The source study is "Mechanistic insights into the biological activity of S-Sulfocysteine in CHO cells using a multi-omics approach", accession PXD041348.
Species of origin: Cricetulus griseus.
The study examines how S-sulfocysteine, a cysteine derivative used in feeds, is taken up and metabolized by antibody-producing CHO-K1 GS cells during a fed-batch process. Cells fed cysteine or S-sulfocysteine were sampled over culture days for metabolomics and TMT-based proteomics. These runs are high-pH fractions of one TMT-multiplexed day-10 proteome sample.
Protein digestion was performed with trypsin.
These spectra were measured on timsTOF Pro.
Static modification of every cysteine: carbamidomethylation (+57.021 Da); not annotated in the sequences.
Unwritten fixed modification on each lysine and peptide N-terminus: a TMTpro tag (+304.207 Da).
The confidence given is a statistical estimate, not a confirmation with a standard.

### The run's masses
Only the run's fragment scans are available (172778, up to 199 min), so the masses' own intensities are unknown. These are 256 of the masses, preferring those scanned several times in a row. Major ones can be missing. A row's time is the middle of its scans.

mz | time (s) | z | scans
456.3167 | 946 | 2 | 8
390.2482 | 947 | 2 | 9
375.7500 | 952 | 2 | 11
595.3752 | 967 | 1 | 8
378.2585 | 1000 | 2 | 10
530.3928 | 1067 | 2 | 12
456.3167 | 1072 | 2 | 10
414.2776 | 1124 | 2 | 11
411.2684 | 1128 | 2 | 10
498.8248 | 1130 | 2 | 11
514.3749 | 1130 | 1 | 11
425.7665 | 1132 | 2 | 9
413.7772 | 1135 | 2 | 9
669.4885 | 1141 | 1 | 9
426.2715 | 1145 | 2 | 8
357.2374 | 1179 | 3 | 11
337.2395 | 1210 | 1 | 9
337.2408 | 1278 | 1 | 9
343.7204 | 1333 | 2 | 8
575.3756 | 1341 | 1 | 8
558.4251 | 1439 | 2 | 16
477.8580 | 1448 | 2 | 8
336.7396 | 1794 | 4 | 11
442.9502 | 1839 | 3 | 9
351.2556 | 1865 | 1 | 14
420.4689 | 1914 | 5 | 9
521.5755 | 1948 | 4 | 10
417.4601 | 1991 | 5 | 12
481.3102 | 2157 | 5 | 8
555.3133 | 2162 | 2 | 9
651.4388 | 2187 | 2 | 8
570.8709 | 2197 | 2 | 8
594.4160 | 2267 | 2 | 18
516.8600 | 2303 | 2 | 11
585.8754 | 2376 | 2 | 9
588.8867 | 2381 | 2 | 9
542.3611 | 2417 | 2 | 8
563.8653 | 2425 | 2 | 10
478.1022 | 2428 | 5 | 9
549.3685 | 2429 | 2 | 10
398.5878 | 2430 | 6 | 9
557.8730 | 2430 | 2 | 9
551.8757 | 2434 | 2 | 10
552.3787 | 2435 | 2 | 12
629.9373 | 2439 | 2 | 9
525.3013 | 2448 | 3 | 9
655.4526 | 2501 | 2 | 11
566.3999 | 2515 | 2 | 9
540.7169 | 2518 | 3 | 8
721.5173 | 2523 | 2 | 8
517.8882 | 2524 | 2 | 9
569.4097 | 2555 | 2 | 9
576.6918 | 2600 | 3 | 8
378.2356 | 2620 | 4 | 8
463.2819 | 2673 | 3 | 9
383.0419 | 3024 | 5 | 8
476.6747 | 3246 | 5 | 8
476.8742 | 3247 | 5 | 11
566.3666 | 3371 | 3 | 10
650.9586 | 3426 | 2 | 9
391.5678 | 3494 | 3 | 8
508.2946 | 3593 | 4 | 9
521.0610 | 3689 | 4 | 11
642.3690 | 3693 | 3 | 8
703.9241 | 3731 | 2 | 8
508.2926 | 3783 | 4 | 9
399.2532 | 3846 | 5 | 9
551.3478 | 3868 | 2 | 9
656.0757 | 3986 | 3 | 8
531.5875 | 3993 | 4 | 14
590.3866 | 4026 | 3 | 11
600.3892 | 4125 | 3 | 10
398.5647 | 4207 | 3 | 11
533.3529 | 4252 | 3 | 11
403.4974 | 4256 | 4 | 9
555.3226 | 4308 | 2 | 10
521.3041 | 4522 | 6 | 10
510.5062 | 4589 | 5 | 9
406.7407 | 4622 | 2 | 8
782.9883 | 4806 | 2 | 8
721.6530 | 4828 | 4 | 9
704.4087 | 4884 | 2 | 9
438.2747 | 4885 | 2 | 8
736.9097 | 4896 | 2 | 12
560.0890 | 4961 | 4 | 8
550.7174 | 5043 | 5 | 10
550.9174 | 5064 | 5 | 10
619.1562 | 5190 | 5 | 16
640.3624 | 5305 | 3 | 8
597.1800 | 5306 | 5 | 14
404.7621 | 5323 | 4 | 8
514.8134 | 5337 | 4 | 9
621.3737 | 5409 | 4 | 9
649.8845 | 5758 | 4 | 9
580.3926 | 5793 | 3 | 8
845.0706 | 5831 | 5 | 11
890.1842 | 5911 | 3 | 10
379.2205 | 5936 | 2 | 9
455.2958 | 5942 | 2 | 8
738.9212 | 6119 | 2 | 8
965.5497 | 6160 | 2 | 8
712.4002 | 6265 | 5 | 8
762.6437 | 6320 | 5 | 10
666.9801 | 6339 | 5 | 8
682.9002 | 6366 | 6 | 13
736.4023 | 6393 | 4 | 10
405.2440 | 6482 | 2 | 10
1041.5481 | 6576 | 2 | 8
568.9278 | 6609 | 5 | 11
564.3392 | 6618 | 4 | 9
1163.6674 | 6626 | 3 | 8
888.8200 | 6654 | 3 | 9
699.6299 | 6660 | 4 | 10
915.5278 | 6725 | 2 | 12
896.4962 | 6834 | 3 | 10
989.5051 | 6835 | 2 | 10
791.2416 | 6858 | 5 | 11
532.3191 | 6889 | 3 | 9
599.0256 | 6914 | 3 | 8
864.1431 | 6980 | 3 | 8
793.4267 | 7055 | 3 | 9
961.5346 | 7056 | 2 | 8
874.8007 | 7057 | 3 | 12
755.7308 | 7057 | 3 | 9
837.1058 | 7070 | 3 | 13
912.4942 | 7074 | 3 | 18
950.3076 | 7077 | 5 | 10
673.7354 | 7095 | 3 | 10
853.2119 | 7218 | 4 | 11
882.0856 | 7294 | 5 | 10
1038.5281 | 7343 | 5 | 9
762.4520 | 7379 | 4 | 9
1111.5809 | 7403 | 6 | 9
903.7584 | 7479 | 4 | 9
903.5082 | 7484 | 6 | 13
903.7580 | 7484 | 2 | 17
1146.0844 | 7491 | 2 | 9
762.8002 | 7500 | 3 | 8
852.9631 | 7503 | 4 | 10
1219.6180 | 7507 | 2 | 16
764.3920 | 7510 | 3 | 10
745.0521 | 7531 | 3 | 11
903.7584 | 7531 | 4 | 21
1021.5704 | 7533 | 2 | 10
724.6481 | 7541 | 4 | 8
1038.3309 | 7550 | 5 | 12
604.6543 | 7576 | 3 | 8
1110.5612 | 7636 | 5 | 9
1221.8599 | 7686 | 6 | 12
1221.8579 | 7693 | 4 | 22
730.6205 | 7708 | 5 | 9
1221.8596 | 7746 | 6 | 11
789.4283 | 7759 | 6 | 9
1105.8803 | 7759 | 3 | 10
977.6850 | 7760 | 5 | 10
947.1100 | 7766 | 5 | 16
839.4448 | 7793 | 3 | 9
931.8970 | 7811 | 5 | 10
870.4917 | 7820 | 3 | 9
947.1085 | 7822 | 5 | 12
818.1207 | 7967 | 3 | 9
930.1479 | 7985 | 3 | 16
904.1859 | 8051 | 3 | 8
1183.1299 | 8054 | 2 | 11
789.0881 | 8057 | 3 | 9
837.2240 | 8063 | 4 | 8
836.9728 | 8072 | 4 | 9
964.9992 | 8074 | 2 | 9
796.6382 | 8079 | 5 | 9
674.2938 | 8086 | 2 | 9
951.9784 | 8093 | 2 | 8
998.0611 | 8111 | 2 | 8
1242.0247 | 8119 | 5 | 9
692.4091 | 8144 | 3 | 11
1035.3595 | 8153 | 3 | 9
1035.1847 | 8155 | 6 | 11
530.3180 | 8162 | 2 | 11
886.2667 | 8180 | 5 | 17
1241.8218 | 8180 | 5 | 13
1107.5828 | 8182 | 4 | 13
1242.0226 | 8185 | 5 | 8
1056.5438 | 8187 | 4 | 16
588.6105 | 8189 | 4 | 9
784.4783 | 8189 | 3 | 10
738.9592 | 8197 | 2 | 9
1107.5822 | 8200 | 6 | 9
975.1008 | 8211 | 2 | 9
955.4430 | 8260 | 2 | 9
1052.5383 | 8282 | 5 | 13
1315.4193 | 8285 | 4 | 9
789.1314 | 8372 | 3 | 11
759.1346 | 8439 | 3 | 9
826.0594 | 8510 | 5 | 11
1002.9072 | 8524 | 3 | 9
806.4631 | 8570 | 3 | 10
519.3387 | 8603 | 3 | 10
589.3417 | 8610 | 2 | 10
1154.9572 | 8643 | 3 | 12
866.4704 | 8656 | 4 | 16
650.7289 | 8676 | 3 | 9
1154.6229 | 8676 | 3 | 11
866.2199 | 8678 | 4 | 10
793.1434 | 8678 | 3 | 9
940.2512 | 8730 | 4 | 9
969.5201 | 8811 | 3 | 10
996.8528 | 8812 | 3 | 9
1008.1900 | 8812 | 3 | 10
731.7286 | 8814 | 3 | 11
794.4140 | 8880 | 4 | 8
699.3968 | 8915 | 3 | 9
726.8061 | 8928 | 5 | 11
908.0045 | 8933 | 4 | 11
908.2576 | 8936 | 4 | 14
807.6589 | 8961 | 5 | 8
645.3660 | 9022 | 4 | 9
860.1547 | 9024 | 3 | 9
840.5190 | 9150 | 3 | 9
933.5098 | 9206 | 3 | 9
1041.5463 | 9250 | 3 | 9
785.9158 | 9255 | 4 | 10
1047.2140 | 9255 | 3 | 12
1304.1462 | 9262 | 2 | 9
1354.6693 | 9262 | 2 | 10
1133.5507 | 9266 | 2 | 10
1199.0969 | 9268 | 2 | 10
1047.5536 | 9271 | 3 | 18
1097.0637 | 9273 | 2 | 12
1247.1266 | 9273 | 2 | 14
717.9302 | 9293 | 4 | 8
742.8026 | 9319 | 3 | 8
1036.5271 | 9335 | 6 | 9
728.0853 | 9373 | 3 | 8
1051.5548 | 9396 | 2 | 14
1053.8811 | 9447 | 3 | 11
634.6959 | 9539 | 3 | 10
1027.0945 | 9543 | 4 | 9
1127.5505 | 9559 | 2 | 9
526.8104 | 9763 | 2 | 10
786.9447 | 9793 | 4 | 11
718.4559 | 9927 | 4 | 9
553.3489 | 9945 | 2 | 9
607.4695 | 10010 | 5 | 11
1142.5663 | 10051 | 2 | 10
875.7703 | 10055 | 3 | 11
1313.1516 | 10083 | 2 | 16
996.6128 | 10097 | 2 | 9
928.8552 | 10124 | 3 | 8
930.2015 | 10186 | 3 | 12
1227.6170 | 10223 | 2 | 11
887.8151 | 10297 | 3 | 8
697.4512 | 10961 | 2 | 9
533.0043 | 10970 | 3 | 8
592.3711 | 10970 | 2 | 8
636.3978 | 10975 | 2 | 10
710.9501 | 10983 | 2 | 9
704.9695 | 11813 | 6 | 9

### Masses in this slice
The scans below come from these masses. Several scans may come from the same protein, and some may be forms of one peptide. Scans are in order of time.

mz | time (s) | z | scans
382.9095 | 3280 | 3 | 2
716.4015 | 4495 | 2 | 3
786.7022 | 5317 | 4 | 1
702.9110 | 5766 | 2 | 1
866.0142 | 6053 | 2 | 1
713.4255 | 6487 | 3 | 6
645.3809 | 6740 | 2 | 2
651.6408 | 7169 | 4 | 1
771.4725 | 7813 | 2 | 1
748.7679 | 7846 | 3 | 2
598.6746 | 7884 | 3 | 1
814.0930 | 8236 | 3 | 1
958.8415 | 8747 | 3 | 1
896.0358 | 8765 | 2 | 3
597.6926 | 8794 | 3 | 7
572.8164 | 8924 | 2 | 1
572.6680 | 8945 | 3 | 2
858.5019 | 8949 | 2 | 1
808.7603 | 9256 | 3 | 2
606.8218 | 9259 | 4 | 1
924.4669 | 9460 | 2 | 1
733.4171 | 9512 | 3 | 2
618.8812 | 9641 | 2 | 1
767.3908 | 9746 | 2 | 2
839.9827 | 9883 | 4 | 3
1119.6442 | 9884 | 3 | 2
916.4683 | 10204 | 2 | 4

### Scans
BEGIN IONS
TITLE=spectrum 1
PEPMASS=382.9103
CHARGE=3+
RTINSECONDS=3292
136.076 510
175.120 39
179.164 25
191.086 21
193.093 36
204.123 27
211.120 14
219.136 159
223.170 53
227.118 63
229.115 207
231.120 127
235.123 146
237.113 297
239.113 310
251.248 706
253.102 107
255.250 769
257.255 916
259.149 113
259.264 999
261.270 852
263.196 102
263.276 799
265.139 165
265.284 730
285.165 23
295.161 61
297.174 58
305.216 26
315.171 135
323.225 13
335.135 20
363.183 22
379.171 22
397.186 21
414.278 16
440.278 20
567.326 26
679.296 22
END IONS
Interpreted peaks: no ion series assigned
Likeliest peptide: no reliable match

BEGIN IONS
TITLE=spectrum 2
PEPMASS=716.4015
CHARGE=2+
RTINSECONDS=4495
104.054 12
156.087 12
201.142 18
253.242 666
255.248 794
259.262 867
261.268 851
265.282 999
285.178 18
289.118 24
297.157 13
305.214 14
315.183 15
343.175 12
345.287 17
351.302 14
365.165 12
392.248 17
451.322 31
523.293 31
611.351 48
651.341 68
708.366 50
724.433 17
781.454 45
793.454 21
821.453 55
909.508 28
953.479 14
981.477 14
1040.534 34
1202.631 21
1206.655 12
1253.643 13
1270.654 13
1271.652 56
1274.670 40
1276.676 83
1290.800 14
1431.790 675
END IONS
Interpreted peaks:
ion	m/z
y1	451.322
y2	611.351
y3	724.433
y4	781.454
y5	909.508
b1	392.248
b2	523.293
b3	651.341
b4	708.366
b5	821.453
b6	981.477
a5	793.454
a6	953.479
parent	1431.790
immonium M	104.054
tag ion	305.214
Likeliest peptide: SMQGLCK (fairly confident)
Source protein: Solute carrier family 25 member 3 (Slc25a3, A0A8C2M651)

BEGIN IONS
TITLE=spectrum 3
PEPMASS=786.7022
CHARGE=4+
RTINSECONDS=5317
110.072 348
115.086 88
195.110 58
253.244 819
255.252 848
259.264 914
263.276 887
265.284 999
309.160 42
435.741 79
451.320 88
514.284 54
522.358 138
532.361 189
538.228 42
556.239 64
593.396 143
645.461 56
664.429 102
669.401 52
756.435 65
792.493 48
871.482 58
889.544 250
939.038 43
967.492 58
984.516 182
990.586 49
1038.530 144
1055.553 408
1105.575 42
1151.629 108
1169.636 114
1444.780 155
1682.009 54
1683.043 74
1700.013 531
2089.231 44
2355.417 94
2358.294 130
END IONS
Interpreted peaks:
ion	m/z
y1	451.320
y2	522.358
y3	593.396
y4	664.429
y5	792.493
y6	889.544
y7	990.586
y11	1444.780
y12^2	939.038
y14	2089.231
y19^3	871.482
b3	669.401
b4	756.435
b5^2	435.741
b6	984.516
b7	1055.553
b10	1700.013
b6-NH3	967.492
b7-NH3	1038.530
b8-NH3	1151.629
b10-H2O	1682.009
int. IVK	645.461
immonium H	110.072
Likeliest peptide: INHSNNAIVKPPEMTPQAAAK (confident)
Source protein: Splicing regulatory glutamine/lysine-rich protein 1 (Srek1, G3H4M8)

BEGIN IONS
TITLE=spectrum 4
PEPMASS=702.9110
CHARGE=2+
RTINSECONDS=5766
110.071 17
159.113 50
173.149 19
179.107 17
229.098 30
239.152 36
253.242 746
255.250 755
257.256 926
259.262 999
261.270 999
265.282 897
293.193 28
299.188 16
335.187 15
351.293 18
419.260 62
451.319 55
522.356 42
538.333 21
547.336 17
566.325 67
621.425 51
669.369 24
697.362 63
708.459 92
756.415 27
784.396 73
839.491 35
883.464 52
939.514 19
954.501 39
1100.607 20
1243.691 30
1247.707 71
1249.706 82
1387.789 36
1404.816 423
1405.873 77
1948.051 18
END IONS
Interpreted peaks:
ion	m/z
y1	451.319
y2	522.356
y3	621.425
y4	708.459
y5	839.491
b1	419.260
b2	566.325
b3	697.362
b4	784.396
b5	883.464
b6	954.501
a2	538.333
a3	669.369
parent	1404.816
Likeliest peptide: NFMSVAK (fairly confident)
Source protein: Mps one binder kinase activator-like 1B-like protein (H671_8g19566, A0A061HWR2)

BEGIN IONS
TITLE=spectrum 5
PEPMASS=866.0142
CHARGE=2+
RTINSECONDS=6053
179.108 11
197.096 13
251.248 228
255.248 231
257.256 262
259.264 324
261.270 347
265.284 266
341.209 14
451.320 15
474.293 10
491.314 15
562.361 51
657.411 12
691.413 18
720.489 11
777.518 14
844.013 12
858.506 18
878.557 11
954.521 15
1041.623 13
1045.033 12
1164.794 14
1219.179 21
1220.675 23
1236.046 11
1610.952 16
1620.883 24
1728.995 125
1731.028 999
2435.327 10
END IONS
Interpreted peaks:
ion	m/z
y1	451.320
y4	720.489
y5	777.518
y6	878.557
y7	1041.623
b2	491.314
b3	562.361
b6	954.521
parent	1731.028
Likeliest peptide: SVAQYTGGIVK (fairly confident)
Source protein: Mitochondrial-processing peptidase subunit alpha (Pmpca, A0A8C2QE55)

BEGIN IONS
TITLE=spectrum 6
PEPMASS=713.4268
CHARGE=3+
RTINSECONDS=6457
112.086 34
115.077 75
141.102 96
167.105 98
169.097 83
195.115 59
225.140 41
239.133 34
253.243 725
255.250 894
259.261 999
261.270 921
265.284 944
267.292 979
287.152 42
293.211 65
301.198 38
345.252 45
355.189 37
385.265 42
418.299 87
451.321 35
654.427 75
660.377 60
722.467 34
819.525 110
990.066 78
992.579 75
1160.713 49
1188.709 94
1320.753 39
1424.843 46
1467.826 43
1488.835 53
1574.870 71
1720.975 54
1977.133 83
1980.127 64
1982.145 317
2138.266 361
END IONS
Interpreted peaks:
ion	m/z
y1	451.321
y4	722.467
y5	819.525
y11	1467.826
y13	1720.975
b1	418.299
b8	1188.709
b9^2	660.377
b12	1574.870
b3-NH3	654.427
a8	1160.713
parent	2138.266
immonium R-NH3	112.086
Likeliest peptide: LPRPPPPEMPASLK (fairly confident)
Source protein: Solute carrier family 25 member 3 (Slc25a3, A0A8C2M651)

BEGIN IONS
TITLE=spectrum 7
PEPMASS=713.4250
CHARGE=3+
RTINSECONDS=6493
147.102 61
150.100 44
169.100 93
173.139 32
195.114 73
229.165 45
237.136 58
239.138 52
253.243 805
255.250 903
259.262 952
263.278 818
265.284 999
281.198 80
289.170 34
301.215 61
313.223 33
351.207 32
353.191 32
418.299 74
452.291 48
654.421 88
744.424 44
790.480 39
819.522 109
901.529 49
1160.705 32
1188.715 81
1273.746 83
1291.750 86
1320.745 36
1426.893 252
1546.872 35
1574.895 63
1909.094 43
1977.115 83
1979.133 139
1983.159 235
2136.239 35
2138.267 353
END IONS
Same precursor as scan 6. Shared peaks include that scan's b1, b8, b12 and y5.
Interpreted peaks:
ion	m/z
y5	819.522
b1	418.299
b8	1188.715
b11^2	744.424
b12	1574.895
b3-NH3	654.421
a12	1546.872
parent	2138.267
Likeliest peptide: LPRPPPPEMPASLK (fairly confident)
Source protein: Solute carrier family 25 member 3 (Slc25a3, A0A8C2M651)

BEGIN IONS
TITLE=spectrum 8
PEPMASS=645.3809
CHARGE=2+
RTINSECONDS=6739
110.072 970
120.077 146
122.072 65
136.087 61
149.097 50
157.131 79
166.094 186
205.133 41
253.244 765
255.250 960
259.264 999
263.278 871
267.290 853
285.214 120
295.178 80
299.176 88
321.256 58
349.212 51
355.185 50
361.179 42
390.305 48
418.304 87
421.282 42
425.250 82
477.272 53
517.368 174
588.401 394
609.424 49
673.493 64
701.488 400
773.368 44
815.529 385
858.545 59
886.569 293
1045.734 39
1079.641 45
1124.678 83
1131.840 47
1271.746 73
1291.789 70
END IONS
Interpreted peaks:
ion	m/z
b1	418.304
b2	517.368
b3	588.401
b4	701.488
b5	815.529
b6	886.569
b8	1124.678
a1	390.305
a4	673.493
immonium H	110.072
Likeliest peptide: IVALNAHTF (confident)
Source protein: rRNA 2'-O-methyltransferase fibrillarin isoform X2 (Fbl, A0A061HTZ6)

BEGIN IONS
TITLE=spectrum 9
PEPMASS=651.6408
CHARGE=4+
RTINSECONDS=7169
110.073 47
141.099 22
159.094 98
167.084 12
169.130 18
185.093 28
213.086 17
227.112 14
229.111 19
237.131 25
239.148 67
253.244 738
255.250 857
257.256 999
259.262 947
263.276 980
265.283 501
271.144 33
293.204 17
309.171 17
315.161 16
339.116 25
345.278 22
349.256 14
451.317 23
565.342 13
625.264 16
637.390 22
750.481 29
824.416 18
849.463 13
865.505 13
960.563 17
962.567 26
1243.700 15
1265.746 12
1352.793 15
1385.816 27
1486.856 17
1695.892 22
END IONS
Interpreted peaks: no ion series assigned
Likeliest peptide: no confident match

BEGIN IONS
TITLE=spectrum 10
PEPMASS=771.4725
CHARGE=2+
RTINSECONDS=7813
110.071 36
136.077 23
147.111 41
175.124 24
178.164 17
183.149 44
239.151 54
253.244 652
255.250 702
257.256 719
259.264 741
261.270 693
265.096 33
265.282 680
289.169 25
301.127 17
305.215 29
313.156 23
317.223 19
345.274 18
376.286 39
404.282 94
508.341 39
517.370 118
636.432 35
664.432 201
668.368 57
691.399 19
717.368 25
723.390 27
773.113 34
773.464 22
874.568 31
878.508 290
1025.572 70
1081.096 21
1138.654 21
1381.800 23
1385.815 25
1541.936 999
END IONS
Interpreted peaks:
ion	m/z
y2	508.341
y3	668.368
y5	878.508
y6	1025.572
y7	1138.654
b1	404.282
b2	517.370
b3	664.432
b5	874.568
a1	376.286
a3	636.432
parent	1541.936
tag ion	305.215
Likeliest peptide: VLFPLCGK (fairly confident)
Source protein: Thiopurine S-methyltransferase (Tpmt, A0A8C2LC84)

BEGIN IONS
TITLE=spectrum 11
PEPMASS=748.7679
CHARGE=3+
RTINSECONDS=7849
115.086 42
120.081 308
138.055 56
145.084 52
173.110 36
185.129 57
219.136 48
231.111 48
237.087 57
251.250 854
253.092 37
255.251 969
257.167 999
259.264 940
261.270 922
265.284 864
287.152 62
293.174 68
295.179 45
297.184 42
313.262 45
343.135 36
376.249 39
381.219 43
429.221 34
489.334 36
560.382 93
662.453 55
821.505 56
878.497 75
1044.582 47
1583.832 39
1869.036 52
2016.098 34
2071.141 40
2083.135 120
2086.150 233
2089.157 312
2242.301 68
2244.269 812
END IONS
Interpreted peaks:
ion	m/z
y14	1869.036
b1	376.249
b2	489.334
b3	560.382
b6	878.497
b12	1583.832
parent	2244.269
immonium F	120.081
Likeliest peptide: ALAFNGVMFGDRPLK (fairly confident)
Source protein: Splicing regulatory glutamine/lysine-rich protein 1 (Srek1, G3H4M8)

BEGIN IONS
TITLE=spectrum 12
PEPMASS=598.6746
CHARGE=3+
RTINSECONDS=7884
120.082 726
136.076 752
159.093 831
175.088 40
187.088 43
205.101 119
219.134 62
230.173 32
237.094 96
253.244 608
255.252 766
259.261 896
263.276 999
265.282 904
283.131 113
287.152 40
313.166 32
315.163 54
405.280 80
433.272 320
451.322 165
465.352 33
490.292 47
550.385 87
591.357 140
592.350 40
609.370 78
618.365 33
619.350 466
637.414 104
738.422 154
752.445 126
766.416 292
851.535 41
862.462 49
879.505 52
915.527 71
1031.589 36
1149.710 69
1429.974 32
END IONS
Interpreted peaks:
ion	m/z
y1	451.322
y2	550.385
y3	637.414
y4	752.445
b1	433.272
b2	619.350
b3	766.416
b4	879.505
b4-NH3	862.462
a1	405.280
a2	591.357
a3	738.422
immonium F	120.082
immonium Y	136.076
immonium W	159.093
Likeliest peptide: QWFIYDSVK (confident)
Source protein: Solute carrier family 25 member 3 (Slc25a3, A0A8C2M651)

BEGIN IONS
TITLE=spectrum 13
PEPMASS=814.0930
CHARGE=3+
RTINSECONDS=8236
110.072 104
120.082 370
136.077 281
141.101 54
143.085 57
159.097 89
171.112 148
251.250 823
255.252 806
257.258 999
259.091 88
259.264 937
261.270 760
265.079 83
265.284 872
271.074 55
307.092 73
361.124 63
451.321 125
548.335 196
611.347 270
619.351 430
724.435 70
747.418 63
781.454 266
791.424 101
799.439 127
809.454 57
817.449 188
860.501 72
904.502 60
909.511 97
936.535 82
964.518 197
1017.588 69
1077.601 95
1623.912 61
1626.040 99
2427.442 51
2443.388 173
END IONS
Against scan 2, the neutral mass is about 1008.47 Da heavier. Recurring here: that scan's y1, y2, y3, y4 and y5.
Interpreted peaks:
ion	m/z
y1	451.321
y2	611.347
y3	724.435
y4	781.454
y5	909.511
b3	619.351
b5	817.449
b6	964.518
b7	1077.601
b5-H2O	799.439
immonium F	120.082
immonium Y	136.077
Likeliest peptide: GWAPTFIGYSM(ox)QGLCK (confident)
Source protein: Solute carrier family 25 member 3 (Slc25a3, A0A8C2M651)
Probably co-isolated: GSEVNIIGIGTSVVTCPK, charge 3, m/z 813.80; its peaks: b5 791.424, y4 809.454, b6 904.502, b7 1017.588

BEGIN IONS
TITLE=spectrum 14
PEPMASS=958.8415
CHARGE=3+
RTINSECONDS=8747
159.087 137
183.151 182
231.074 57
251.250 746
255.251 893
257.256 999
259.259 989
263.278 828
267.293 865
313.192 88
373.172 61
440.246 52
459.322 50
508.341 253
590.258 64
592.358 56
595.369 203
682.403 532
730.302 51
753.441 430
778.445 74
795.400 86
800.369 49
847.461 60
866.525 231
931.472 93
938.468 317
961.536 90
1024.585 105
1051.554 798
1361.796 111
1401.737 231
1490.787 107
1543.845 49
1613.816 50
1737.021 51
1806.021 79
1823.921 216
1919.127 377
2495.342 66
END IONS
Interpreted peaks:
ion	m/z
y2	508.341
y3	595.369
y4	682.403
y5	753.441
y6	866.525
y8	1024.585
y15	1613.816
b3	592.358
b4	778.445
b5	938.468
b6	1051.554
b11	1490.787
b10-H2O	1401.737
b12-H2O	1543.845
int. PLTGA	440.246
Likeliest peptide: LSSWCIPLTGAASSDSALASSGK (confident)
Source protein: Peroxisome biogenesis factor 2 (PEX2, Q06438)

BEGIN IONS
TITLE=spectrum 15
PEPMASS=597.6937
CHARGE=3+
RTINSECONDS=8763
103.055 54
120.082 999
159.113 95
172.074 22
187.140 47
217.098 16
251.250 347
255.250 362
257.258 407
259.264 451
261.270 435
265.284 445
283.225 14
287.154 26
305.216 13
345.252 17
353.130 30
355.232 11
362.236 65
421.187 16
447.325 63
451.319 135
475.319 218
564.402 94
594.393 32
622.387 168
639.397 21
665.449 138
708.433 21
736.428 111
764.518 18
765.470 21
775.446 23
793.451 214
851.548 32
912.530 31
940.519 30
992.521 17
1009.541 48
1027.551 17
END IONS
Interpreted peaks:
ion	m/z
y1	451.319
y2	564.402
y3	665.449
y4	764.518
y5	851.548
b1	362.236
b2	475.319
b3	622.387
b4	736.428
b5	793.451
b6	940.519
b7	1027.551
b5-H2O	775.446
b7-H2O	1009.541
a2	447.325
a3	594.393
a4	708.433
a6	912.530
immonium F	120.082
tag ion	305.216
Likeliest peptide: GIFNGFSVTLK (confident)
Source protein: Solute carrier family 25 member 3 (Slc25a3, A0A8C2M651)

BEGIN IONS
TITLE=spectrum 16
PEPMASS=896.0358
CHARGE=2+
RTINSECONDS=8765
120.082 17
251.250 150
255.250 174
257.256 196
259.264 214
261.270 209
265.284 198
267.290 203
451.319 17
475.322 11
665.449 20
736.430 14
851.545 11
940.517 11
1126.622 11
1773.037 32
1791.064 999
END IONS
The same neutral mass as scan 15, at another charge and at about the same time. Recurring here: scan 15's b2, b4, b6, y1, y3 and y5.
Interpreted peaks:
ion	m/z
y1	451.319
y3	665.449
y5	851.545
b2	475.322
b4	736.430
b6	940.517
b8	1126.622
parent	1791.064
immonium F	120.082
Likeliest peptide: GIFNGFSVTLK (fairly confident)
Source protein: Solute carrier family 25 member 3 (Slc25a3, A0A8C2M651)

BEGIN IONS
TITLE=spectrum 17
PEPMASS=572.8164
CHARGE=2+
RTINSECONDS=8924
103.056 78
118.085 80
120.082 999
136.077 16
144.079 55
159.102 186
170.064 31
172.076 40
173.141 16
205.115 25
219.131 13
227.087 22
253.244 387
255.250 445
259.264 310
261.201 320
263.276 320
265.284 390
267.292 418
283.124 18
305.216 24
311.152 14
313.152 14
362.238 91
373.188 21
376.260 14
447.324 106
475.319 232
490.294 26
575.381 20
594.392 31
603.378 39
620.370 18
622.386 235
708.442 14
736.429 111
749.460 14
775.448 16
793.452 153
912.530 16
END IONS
Relative to scan 15, this peptide measures about 646.44 Da lighter. The peaks in common include scan 15's b1, b2, b3, b4 and b5.
Interpreted peaks:
ion	m/z
y1	118.085
y2	205.115
b1	362.238
b2	475.319
b3	622.386
b4	736.429
b5	793.452
b5-H2O	775.448
a2	447.324
a3	594.392
immonium F	120.082
tag ion	305.216
Likeliest peptide: GIFNGFSV (confident)
Source protein: Solute carrier family 25 member 3 (Slc25a3, A0A8C2M651)

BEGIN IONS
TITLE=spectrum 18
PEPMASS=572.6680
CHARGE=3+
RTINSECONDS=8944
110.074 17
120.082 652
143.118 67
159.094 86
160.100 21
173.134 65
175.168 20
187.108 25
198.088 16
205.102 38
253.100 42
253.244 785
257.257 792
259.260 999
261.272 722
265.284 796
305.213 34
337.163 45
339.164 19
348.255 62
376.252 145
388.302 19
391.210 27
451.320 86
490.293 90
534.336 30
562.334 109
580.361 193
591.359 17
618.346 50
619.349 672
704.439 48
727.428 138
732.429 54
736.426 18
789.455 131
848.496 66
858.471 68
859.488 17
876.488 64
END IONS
Interpreted peaks:
ion	m/z
y1	451.320
y2	580.361
y3	727.428
b1	376.252
b2	562.334
b3	619.349
b4	732.429
b5	789.455
b6	876.488
b6-H2O	858.471
a1	348.255
a2	534.336
a3	591.359
a4	704.439
a6	848.496
immonium F	120.082
immonium W	159.094
tag ion	305.213
Likeliest peptide: AWGIGSLFEK (confident)
Source protein: Thiopurine S-methyltransferase (Tpmt, A0A8C2LC84)

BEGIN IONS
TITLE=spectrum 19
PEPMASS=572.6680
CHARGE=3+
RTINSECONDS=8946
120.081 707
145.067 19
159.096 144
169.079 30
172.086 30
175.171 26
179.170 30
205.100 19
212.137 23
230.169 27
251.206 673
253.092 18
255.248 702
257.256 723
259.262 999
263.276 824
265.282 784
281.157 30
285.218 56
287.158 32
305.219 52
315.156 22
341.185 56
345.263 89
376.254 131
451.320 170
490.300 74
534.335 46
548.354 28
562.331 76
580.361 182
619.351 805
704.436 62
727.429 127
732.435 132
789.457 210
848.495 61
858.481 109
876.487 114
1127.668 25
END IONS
Same precursor as scan 18 and at about the same time. Recurring here: that scan's b2, b3, b4, b5, b6, y1, y2 and y3.
Interpreted peaks:
ion	m/z
y1	451.320
y2	580.361
y3	727.429
b1	376.254
b2	562.331
b3	619.351
b4	732.435
b5	789.457
b6	876.487
b6-H2O	858.481
a2	534.335
a4	704.436
a6	848.495
immonium F	120.081
Likeliest peptide: AWGIGSLFEK (confident)
Source protein: Thiopurine S-methyltransferase (Tpmt, A0A8C2LC84)

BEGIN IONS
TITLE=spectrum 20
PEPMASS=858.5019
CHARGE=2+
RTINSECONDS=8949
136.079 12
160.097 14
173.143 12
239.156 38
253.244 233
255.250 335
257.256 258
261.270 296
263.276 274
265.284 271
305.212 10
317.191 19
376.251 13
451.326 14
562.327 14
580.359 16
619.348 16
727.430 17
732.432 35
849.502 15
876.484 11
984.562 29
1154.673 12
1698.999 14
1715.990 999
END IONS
The same neutral mass as scan 18, at another charge and at about the same time. Shared peaks include that scan's b1, b2, b3, b4, b6, y2 and y3.
Interpreted peaks:
ion	m/z
y2	580.359
y3	727.430
y6	984.562
y8	1154.673
b1	376.251
b2	562.327
b3	619.348
b4	732.432
b6	876.484
parent	1715.990
tag ion	305.212
Likeliest peptide: AWGIGSLFEK (fairly confident)
Source protein: Thiopurine S-methyltransferase (Tpmt, A0A8C2LC84)

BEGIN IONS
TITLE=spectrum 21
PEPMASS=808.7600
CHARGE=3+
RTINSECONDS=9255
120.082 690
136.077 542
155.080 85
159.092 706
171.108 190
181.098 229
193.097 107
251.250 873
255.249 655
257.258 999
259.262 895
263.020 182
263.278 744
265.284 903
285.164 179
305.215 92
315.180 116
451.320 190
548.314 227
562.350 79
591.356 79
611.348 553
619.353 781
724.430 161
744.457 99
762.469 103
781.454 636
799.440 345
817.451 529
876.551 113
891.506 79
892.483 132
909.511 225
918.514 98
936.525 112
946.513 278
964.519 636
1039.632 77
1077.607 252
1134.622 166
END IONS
Compared with scan 13, this peptide measures about 16.00 Da lighter. Recurring here: that scan's b5, b6, b7, y1, y2, y3, y4 and y5.
Interpreted peaks:
ion	m/z
y1	451.320
y2	611.348
y3	724.430
y4	781.454
y5	909.511
b2	548.314
b3	619.353
b5	817.451
b6	964.519
b7	1077.607
b8	1134.622
y5-NH3	892.483
b5-H2O	799.440
b6-H2O	946.513
a3	591.356
a6	936.525
immonium F	120.082
immonium Y	136.077
immonium W	159.092
tag ion	305.215
Likeliest peptide: GWAPTFIGYSMQGLCK (confident)
Source protein: Solute carrier family 25 member 3 (Slc25a3, A0A8C2M651)

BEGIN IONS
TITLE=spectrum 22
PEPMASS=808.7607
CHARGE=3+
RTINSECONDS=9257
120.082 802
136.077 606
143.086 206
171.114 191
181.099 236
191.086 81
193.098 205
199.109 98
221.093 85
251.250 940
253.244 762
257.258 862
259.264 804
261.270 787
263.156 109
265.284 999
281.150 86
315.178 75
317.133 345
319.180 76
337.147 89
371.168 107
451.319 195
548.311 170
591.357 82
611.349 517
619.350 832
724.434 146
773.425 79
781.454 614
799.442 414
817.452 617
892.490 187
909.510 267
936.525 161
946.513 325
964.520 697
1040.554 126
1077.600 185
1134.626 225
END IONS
The same precursor as scan 21 and at about the same time. Recurring here: scan 21's b6, b7, b8, y1, y2, y3, y4 and y5.
Interpreted peaks:
ion	m/z
y1	451.319
y2	611.349
y3	724.434
y4	781.454
y5	909.510
y6	1040.554
b2	548.311
b3	619.350
b5	817.452
b6	964.520
b7	1077.600
b8	1134.626
y5-NH3	892.490
b5-H2O	799.442
b6-H2O	946.513
a3	591.357
a6	936.525
int. IG	171.114
int. GY-CO	193.098
int. PT	199.109
int. GY	221.093
immonium F	120.082
immonium Y	136.077
Likeliest peptide: GWAPTFIGYSMQGLCK (confident)
Source protein: Solute carrier family 25 member 3 (Slc25a3, A0A8C2M651)

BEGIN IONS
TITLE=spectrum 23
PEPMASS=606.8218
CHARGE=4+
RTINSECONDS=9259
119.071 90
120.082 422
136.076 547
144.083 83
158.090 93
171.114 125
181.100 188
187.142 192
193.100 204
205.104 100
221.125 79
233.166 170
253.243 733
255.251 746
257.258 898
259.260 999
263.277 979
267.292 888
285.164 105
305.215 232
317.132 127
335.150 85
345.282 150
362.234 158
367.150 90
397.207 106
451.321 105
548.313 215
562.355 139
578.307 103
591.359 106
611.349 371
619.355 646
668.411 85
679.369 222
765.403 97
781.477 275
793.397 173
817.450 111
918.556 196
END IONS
Same neutral mass as scan 21, in a different charge state and at about the same time. Shared peaks include scan 21's b2, b3, b5, y1 and y2.
Interpreted peaks:
ion	m/z
y1	451.321
y2	611.349
b1	362.234
b2	548.313
b3	619.355
b5	817.450
a3	591.359
immonium F	120.082
immonium Y	136.076
tag ion	305.215
Likeliest peptide: GWAPTFIGYSMQGLCK (fairly confident)
Source protein: Solute carrier family 25 member 3 (Slc25a3, A0A8C2M651)

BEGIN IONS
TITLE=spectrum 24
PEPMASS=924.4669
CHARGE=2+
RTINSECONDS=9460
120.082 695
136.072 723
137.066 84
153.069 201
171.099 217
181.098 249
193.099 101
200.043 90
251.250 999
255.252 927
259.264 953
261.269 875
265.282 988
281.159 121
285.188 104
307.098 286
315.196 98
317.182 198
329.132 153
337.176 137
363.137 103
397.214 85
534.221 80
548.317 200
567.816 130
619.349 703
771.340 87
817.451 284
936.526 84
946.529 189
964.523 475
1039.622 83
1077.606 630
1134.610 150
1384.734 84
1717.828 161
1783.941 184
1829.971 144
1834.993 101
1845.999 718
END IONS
Relative to scan 13, the neutral mass is about 592.34 Da lighter. Recurring here: that scan's b3, b5, b6 and b7. Moved by the same mass: scan 13's y5 to 317.182 (y3 here).
Interpreted peaks:
ion	m/z
y3	317.182
y7	771.340
b2	548.317
b3	619.349
b5	817.451
b6	964.523
b7	1077.606
b8	1134.610
b10	1384.734
y5-NH3	534.221
a6	936.526
immonium F	120.082
Likeliest peptide: GWAPTFIGYSM(ox)QGL (confident)
Source protein: Solute carrier family 25 member 3 (Slc25a3, A0A8C2M651)

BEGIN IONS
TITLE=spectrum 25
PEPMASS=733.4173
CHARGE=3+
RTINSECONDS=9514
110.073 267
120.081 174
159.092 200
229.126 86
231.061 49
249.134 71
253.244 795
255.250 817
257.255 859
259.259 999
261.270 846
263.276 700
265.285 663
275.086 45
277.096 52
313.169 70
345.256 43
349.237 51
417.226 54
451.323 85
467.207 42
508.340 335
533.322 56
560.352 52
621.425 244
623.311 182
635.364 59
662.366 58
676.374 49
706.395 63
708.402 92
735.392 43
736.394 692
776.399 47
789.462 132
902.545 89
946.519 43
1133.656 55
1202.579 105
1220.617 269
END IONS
Interpreted peaks:
ion	m/z
y1	451.323
y2	508.340
y3	621.425
b3	623.311
b4	736.394
b8	1220.617
b8-H2O	1202.579
a4	708.402
immonium W	159.092
Likeliest peptide: ASCLPWNSMILIGK (fairly confident)
Source protein: Plasminogen activator (Plat, A0A8C2MZ09)

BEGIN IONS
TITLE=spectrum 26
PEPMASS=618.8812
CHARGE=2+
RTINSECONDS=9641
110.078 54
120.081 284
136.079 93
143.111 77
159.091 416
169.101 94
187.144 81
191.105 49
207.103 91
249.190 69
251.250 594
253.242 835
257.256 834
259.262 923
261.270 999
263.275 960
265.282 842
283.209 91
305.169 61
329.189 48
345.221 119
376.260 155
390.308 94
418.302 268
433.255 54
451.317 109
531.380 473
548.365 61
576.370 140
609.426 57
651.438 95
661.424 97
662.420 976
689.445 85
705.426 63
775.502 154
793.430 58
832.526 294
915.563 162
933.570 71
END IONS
Interpreted peaks:
ion	m/z
y2	191.105
b1	418.302
b2	531.380
b3	662.420
b4	775.502
b5	832.526
b6	933.570
b6-H2O	915.563
Likeliest peptide: IIMIGTLTA (confident)
Source protein: Solute carrier family 25 member 3 (Slc25a3, A0A8C2M651)

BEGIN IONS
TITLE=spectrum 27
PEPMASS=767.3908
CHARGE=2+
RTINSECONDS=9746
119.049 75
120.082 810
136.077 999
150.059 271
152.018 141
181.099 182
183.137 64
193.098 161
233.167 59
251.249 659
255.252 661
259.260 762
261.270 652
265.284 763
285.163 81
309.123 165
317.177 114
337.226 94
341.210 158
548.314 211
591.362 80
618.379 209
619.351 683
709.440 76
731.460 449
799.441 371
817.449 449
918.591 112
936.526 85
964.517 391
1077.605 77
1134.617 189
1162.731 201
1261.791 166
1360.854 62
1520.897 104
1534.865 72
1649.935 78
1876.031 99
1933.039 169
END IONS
Compared with scan 23, the neutral mass is about 890.49 Da lighter. Recurring here: scan 23's b2, b3 and b5.
Interpreted peaks:
ion	m/z
y1	150.059
b2	548.314
b3	619.351
b5	817.449
b6	964.517
b7	1077.605
b8	1134.617
b5-H2O	799.441
a3	591.362
a6	936.526
immonium F	120.082
immonium Y	136.077
Likeliest peptide: GWAPTFIGYSM (confident)
Source protein: Solute carrier family 25 member 3 (Slc25a3, A0A8C2M651)

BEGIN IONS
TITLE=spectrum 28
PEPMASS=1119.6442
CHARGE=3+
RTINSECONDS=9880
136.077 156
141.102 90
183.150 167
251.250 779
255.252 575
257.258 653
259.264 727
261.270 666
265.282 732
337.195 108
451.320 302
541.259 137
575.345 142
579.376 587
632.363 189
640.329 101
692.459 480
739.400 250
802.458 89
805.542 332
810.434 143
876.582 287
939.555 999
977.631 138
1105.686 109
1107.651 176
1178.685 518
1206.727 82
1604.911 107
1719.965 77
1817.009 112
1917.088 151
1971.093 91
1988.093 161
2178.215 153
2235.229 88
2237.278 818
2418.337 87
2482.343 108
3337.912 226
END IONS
Interpreted peaks:
ion	m/z
y1	451.320
y2	579.376
y3	692.459
y4	805.542
y5	876.582
y6	977.631
y7	1105.686
y8	1206.727
y20	2418.337
b3	575.345
b4	632.363
b7	939.555
b9	1107.651
b10	1178.685
b17	1917.088
b18	1988.093
b18-NH3	1971.093
b20-NH3	2235.229
int. PLNTD	541.259
int. PLNTDV	640.329
immonium Y	136.077
Likeliest peptide: AAQGPPLPAAPLNTDVVAYTQTALLQK (confident)
Source protein: Protein ZNRD2 (Znrd2, G3IGT5)

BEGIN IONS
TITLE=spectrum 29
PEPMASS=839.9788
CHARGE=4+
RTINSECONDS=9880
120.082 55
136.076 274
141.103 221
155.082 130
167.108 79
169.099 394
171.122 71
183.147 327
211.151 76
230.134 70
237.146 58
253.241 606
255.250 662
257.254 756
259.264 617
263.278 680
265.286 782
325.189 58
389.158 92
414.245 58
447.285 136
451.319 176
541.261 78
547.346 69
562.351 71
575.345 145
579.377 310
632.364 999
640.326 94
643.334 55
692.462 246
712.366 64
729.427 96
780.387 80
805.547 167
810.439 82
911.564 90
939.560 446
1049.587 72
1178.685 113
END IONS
The same neutral mass as scan 28, at another charge and at about the same time. The peaks in common include scan 28's b3, b4, b7, b10, y1, y2, y3 and y4.
Interpreted peaks:
ion	m/z
y1	451.319
y2	579.377
y3	692.462
y4	805.547
b2	447.285
b3	575.345
b4	632.364
b5	729.427
b7	939.560
b10	1178.685
y2-NH3	562.351
a3	547.346
a7	911.564
int. PLN	325.189
int. PLNTD	541.261
int. PLNTDV	640.326
immonium Y	136.076
Likeliest peptide: AAQGPPLPAAPLNTDVVAYTQTALLQK (fairly confident)
Source protein: Protein ZNRD2 (Znrd2, G3IGT5)

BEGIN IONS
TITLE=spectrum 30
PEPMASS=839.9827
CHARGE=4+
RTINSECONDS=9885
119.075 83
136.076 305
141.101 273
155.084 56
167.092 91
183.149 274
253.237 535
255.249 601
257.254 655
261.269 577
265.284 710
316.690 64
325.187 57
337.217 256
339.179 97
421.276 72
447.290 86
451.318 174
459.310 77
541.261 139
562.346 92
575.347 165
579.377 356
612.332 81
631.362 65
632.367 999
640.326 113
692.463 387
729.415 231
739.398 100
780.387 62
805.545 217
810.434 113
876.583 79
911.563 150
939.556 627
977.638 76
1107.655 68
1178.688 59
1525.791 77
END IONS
Same neutral mass as scan 28, at another charge and at about the same time. Shared peaks include that scan's b9, b10, y1, y2, y3, y4, y5 and y6.
Interpreted peaks:
ion	m/z
y1	451.318
y2	579.377
y3	692.463
y4	805.545
y5	876.583
y6	977.638
b2	447.290
b3	575.347
b4	632.367
b5	729.415
b7	939.556
b9	1107.655
b10	1178.688
y2-NH3	562.346
a7	911.563
int. PLN	325.187
int. PLNTD	541.261
int. PLNTDV	640.326
immonium Y	136.076
Likeliest peptide: AAQGPPLPAAPLNTDVVAYTQTALLQK (confident)
Source protein: Protein ZNRD2 (Znrd2, G3IGT5)

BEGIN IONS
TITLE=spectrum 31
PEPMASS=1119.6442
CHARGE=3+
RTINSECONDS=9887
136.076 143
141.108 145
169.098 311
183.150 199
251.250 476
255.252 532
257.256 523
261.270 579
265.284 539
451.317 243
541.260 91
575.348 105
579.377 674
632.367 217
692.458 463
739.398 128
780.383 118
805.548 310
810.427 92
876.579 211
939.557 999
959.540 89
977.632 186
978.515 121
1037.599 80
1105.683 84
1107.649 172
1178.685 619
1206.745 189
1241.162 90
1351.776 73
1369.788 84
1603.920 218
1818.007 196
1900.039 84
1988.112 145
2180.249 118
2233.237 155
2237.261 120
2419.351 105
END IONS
Same precursor as scan 28 and at about the same time. The peaks in common include that scan's y1, y2, y3, y4, y5, y6, y7 and y8.
Interpreted peaks:
ion	m/z
y1	451.317
y2	579.377
y3	692.458
y4	805.548
y5	876.579
y6	977.632
y7	1105.683
y8	1206.745
y9	1369.788
b3	575.348
b4	632.367
b7	939.557
b9	1107.649
b10	1178.685
b14	1603.920
b16	1818.007
b18	1988.112
y9-H2O	1351.776
y18-NH3	2233.237
b17-NH3	1900.039
int. PA	169.098
int. PLNTD	541.260
immonium Y	136.076
Likeliest peptide: AAQGPPLPAAPLNTDVVAYTQTALLQK (confident)
Source protein: Protein ZNRD2 (Znrd2, G3IGT5)

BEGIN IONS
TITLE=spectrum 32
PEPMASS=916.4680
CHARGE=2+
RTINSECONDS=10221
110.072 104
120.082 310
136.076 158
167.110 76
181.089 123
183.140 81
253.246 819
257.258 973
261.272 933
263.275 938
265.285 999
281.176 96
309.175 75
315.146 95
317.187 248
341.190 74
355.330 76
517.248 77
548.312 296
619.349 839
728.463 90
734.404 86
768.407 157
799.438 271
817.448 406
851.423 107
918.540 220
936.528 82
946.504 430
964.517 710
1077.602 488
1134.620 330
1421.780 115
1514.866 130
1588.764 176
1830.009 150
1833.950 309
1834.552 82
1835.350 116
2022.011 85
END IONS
Relative to scan 24, the neutral mass is about 16.00 Da lighter. Shared peaks include that scan's b2, b3, b5, b6, b7 and b8.
Interpreted peaks:
ion	m/z
b2	548.312
b3	619.349
b5	817.448
b6	964.517
b7	1077.602
b8	1134.620
b5-H2O	799.438
b6-H2O	946.504
immonium F	120.082
immonium Y	136.076
Likeliest peptide: GWAPTFIGYSMQGL (confident)
Source protein: Solute carrier family 25 member 3 (Slc25a3, A0A8C2M651)

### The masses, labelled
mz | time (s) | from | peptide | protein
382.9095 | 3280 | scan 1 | not assigned | -
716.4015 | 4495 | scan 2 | SMQGLCK | Slc25a3
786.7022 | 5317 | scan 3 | INHSNNAIVKPPEMTPQAAAK | Srek1
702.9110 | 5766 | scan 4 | NFMSVAK | Mps one binder kinase activator-like 1B-like protein (A0A061HWR2)
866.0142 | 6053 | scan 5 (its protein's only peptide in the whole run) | SVAQYTGGIVK | Pmpca (rests on one peptide)
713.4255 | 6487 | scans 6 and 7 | LPRPPPPEMPASLK | Slc25a3
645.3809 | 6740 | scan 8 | IVALNAHTF | Fbl
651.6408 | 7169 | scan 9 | not assigned | -
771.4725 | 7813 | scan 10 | VLFPLCGK | Tpmt
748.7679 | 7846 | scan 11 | ALAFNGVMFGDRPLK | Srek1
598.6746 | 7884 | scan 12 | QWFIYDSVK | Slc25a3
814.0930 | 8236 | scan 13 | GWAPTFIGYSM(ox)QGLCK | Slc25a3
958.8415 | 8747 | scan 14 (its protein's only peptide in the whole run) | LSSWCIPLTGAASSDSALASSGK | PEX2 (rests on one peptide)
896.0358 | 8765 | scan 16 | GIFNGFSVTLK | Slc25a3
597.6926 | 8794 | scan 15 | GIFNGFSVTLK | Slc25a3
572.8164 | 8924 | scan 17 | GIFNGFSV | Slc25a3
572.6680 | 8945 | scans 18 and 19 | AWGIGSLFEK | Tpmt
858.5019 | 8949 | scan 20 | AWGIGSLFEK | Tpmt
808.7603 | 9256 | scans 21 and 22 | GWAPTFIGYSMQGLCK | Slc25a3
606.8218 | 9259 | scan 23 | GWAPTFIGYSMQGLCK | Slc25a3
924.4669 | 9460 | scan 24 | GWAPTFIGYSM(ox)QGL | Slc25a3
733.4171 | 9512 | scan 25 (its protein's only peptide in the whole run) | ASCLPWNSMILIGK | Plat (rests on one peptide)
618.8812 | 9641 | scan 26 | IIMIGTLTA | Slc25a3
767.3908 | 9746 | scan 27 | GWAPTFIGYSM | Slc25a3
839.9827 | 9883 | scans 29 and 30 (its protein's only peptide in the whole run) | AAQGPPLPAAPLNTDVVAYTQTALLQK | Znrd2 (rests on one peptide)
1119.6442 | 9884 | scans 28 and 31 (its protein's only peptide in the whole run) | AAQGPPLPAAPLNTDVVAYTQTALLQK | Znrd2 (rests on one peptide)
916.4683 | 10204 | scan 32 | GWAPTFIGYSMQGL | Slc25a3

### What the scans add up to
- Scans 2, 6, 7, 12, 13, 15, 16, 17, 21, 22, 23, 24, 26, 27 and 32: 9 peptides of Solute carrier family 25 member 3 (Slc25a3, A0A8C2M651). These scans cover residues 98-108, 118-133, 315-323, 325-333 and 338-351 of its 358 residues.
- Scans 3 and 11: 2 peptides of Splicing regulatory glutamine/lysine-rich protein 1 (Srek1, G3H4M8). These scans cover residues 241-276 of its 611 residues.
- Scans 10, 18, 19 and 20: 2 peptides of Thiopurine S-methyltransferase (Tpmt, A0A8C2LC84). These scans cover residues 64-71 and 228-237 of its 244 residues.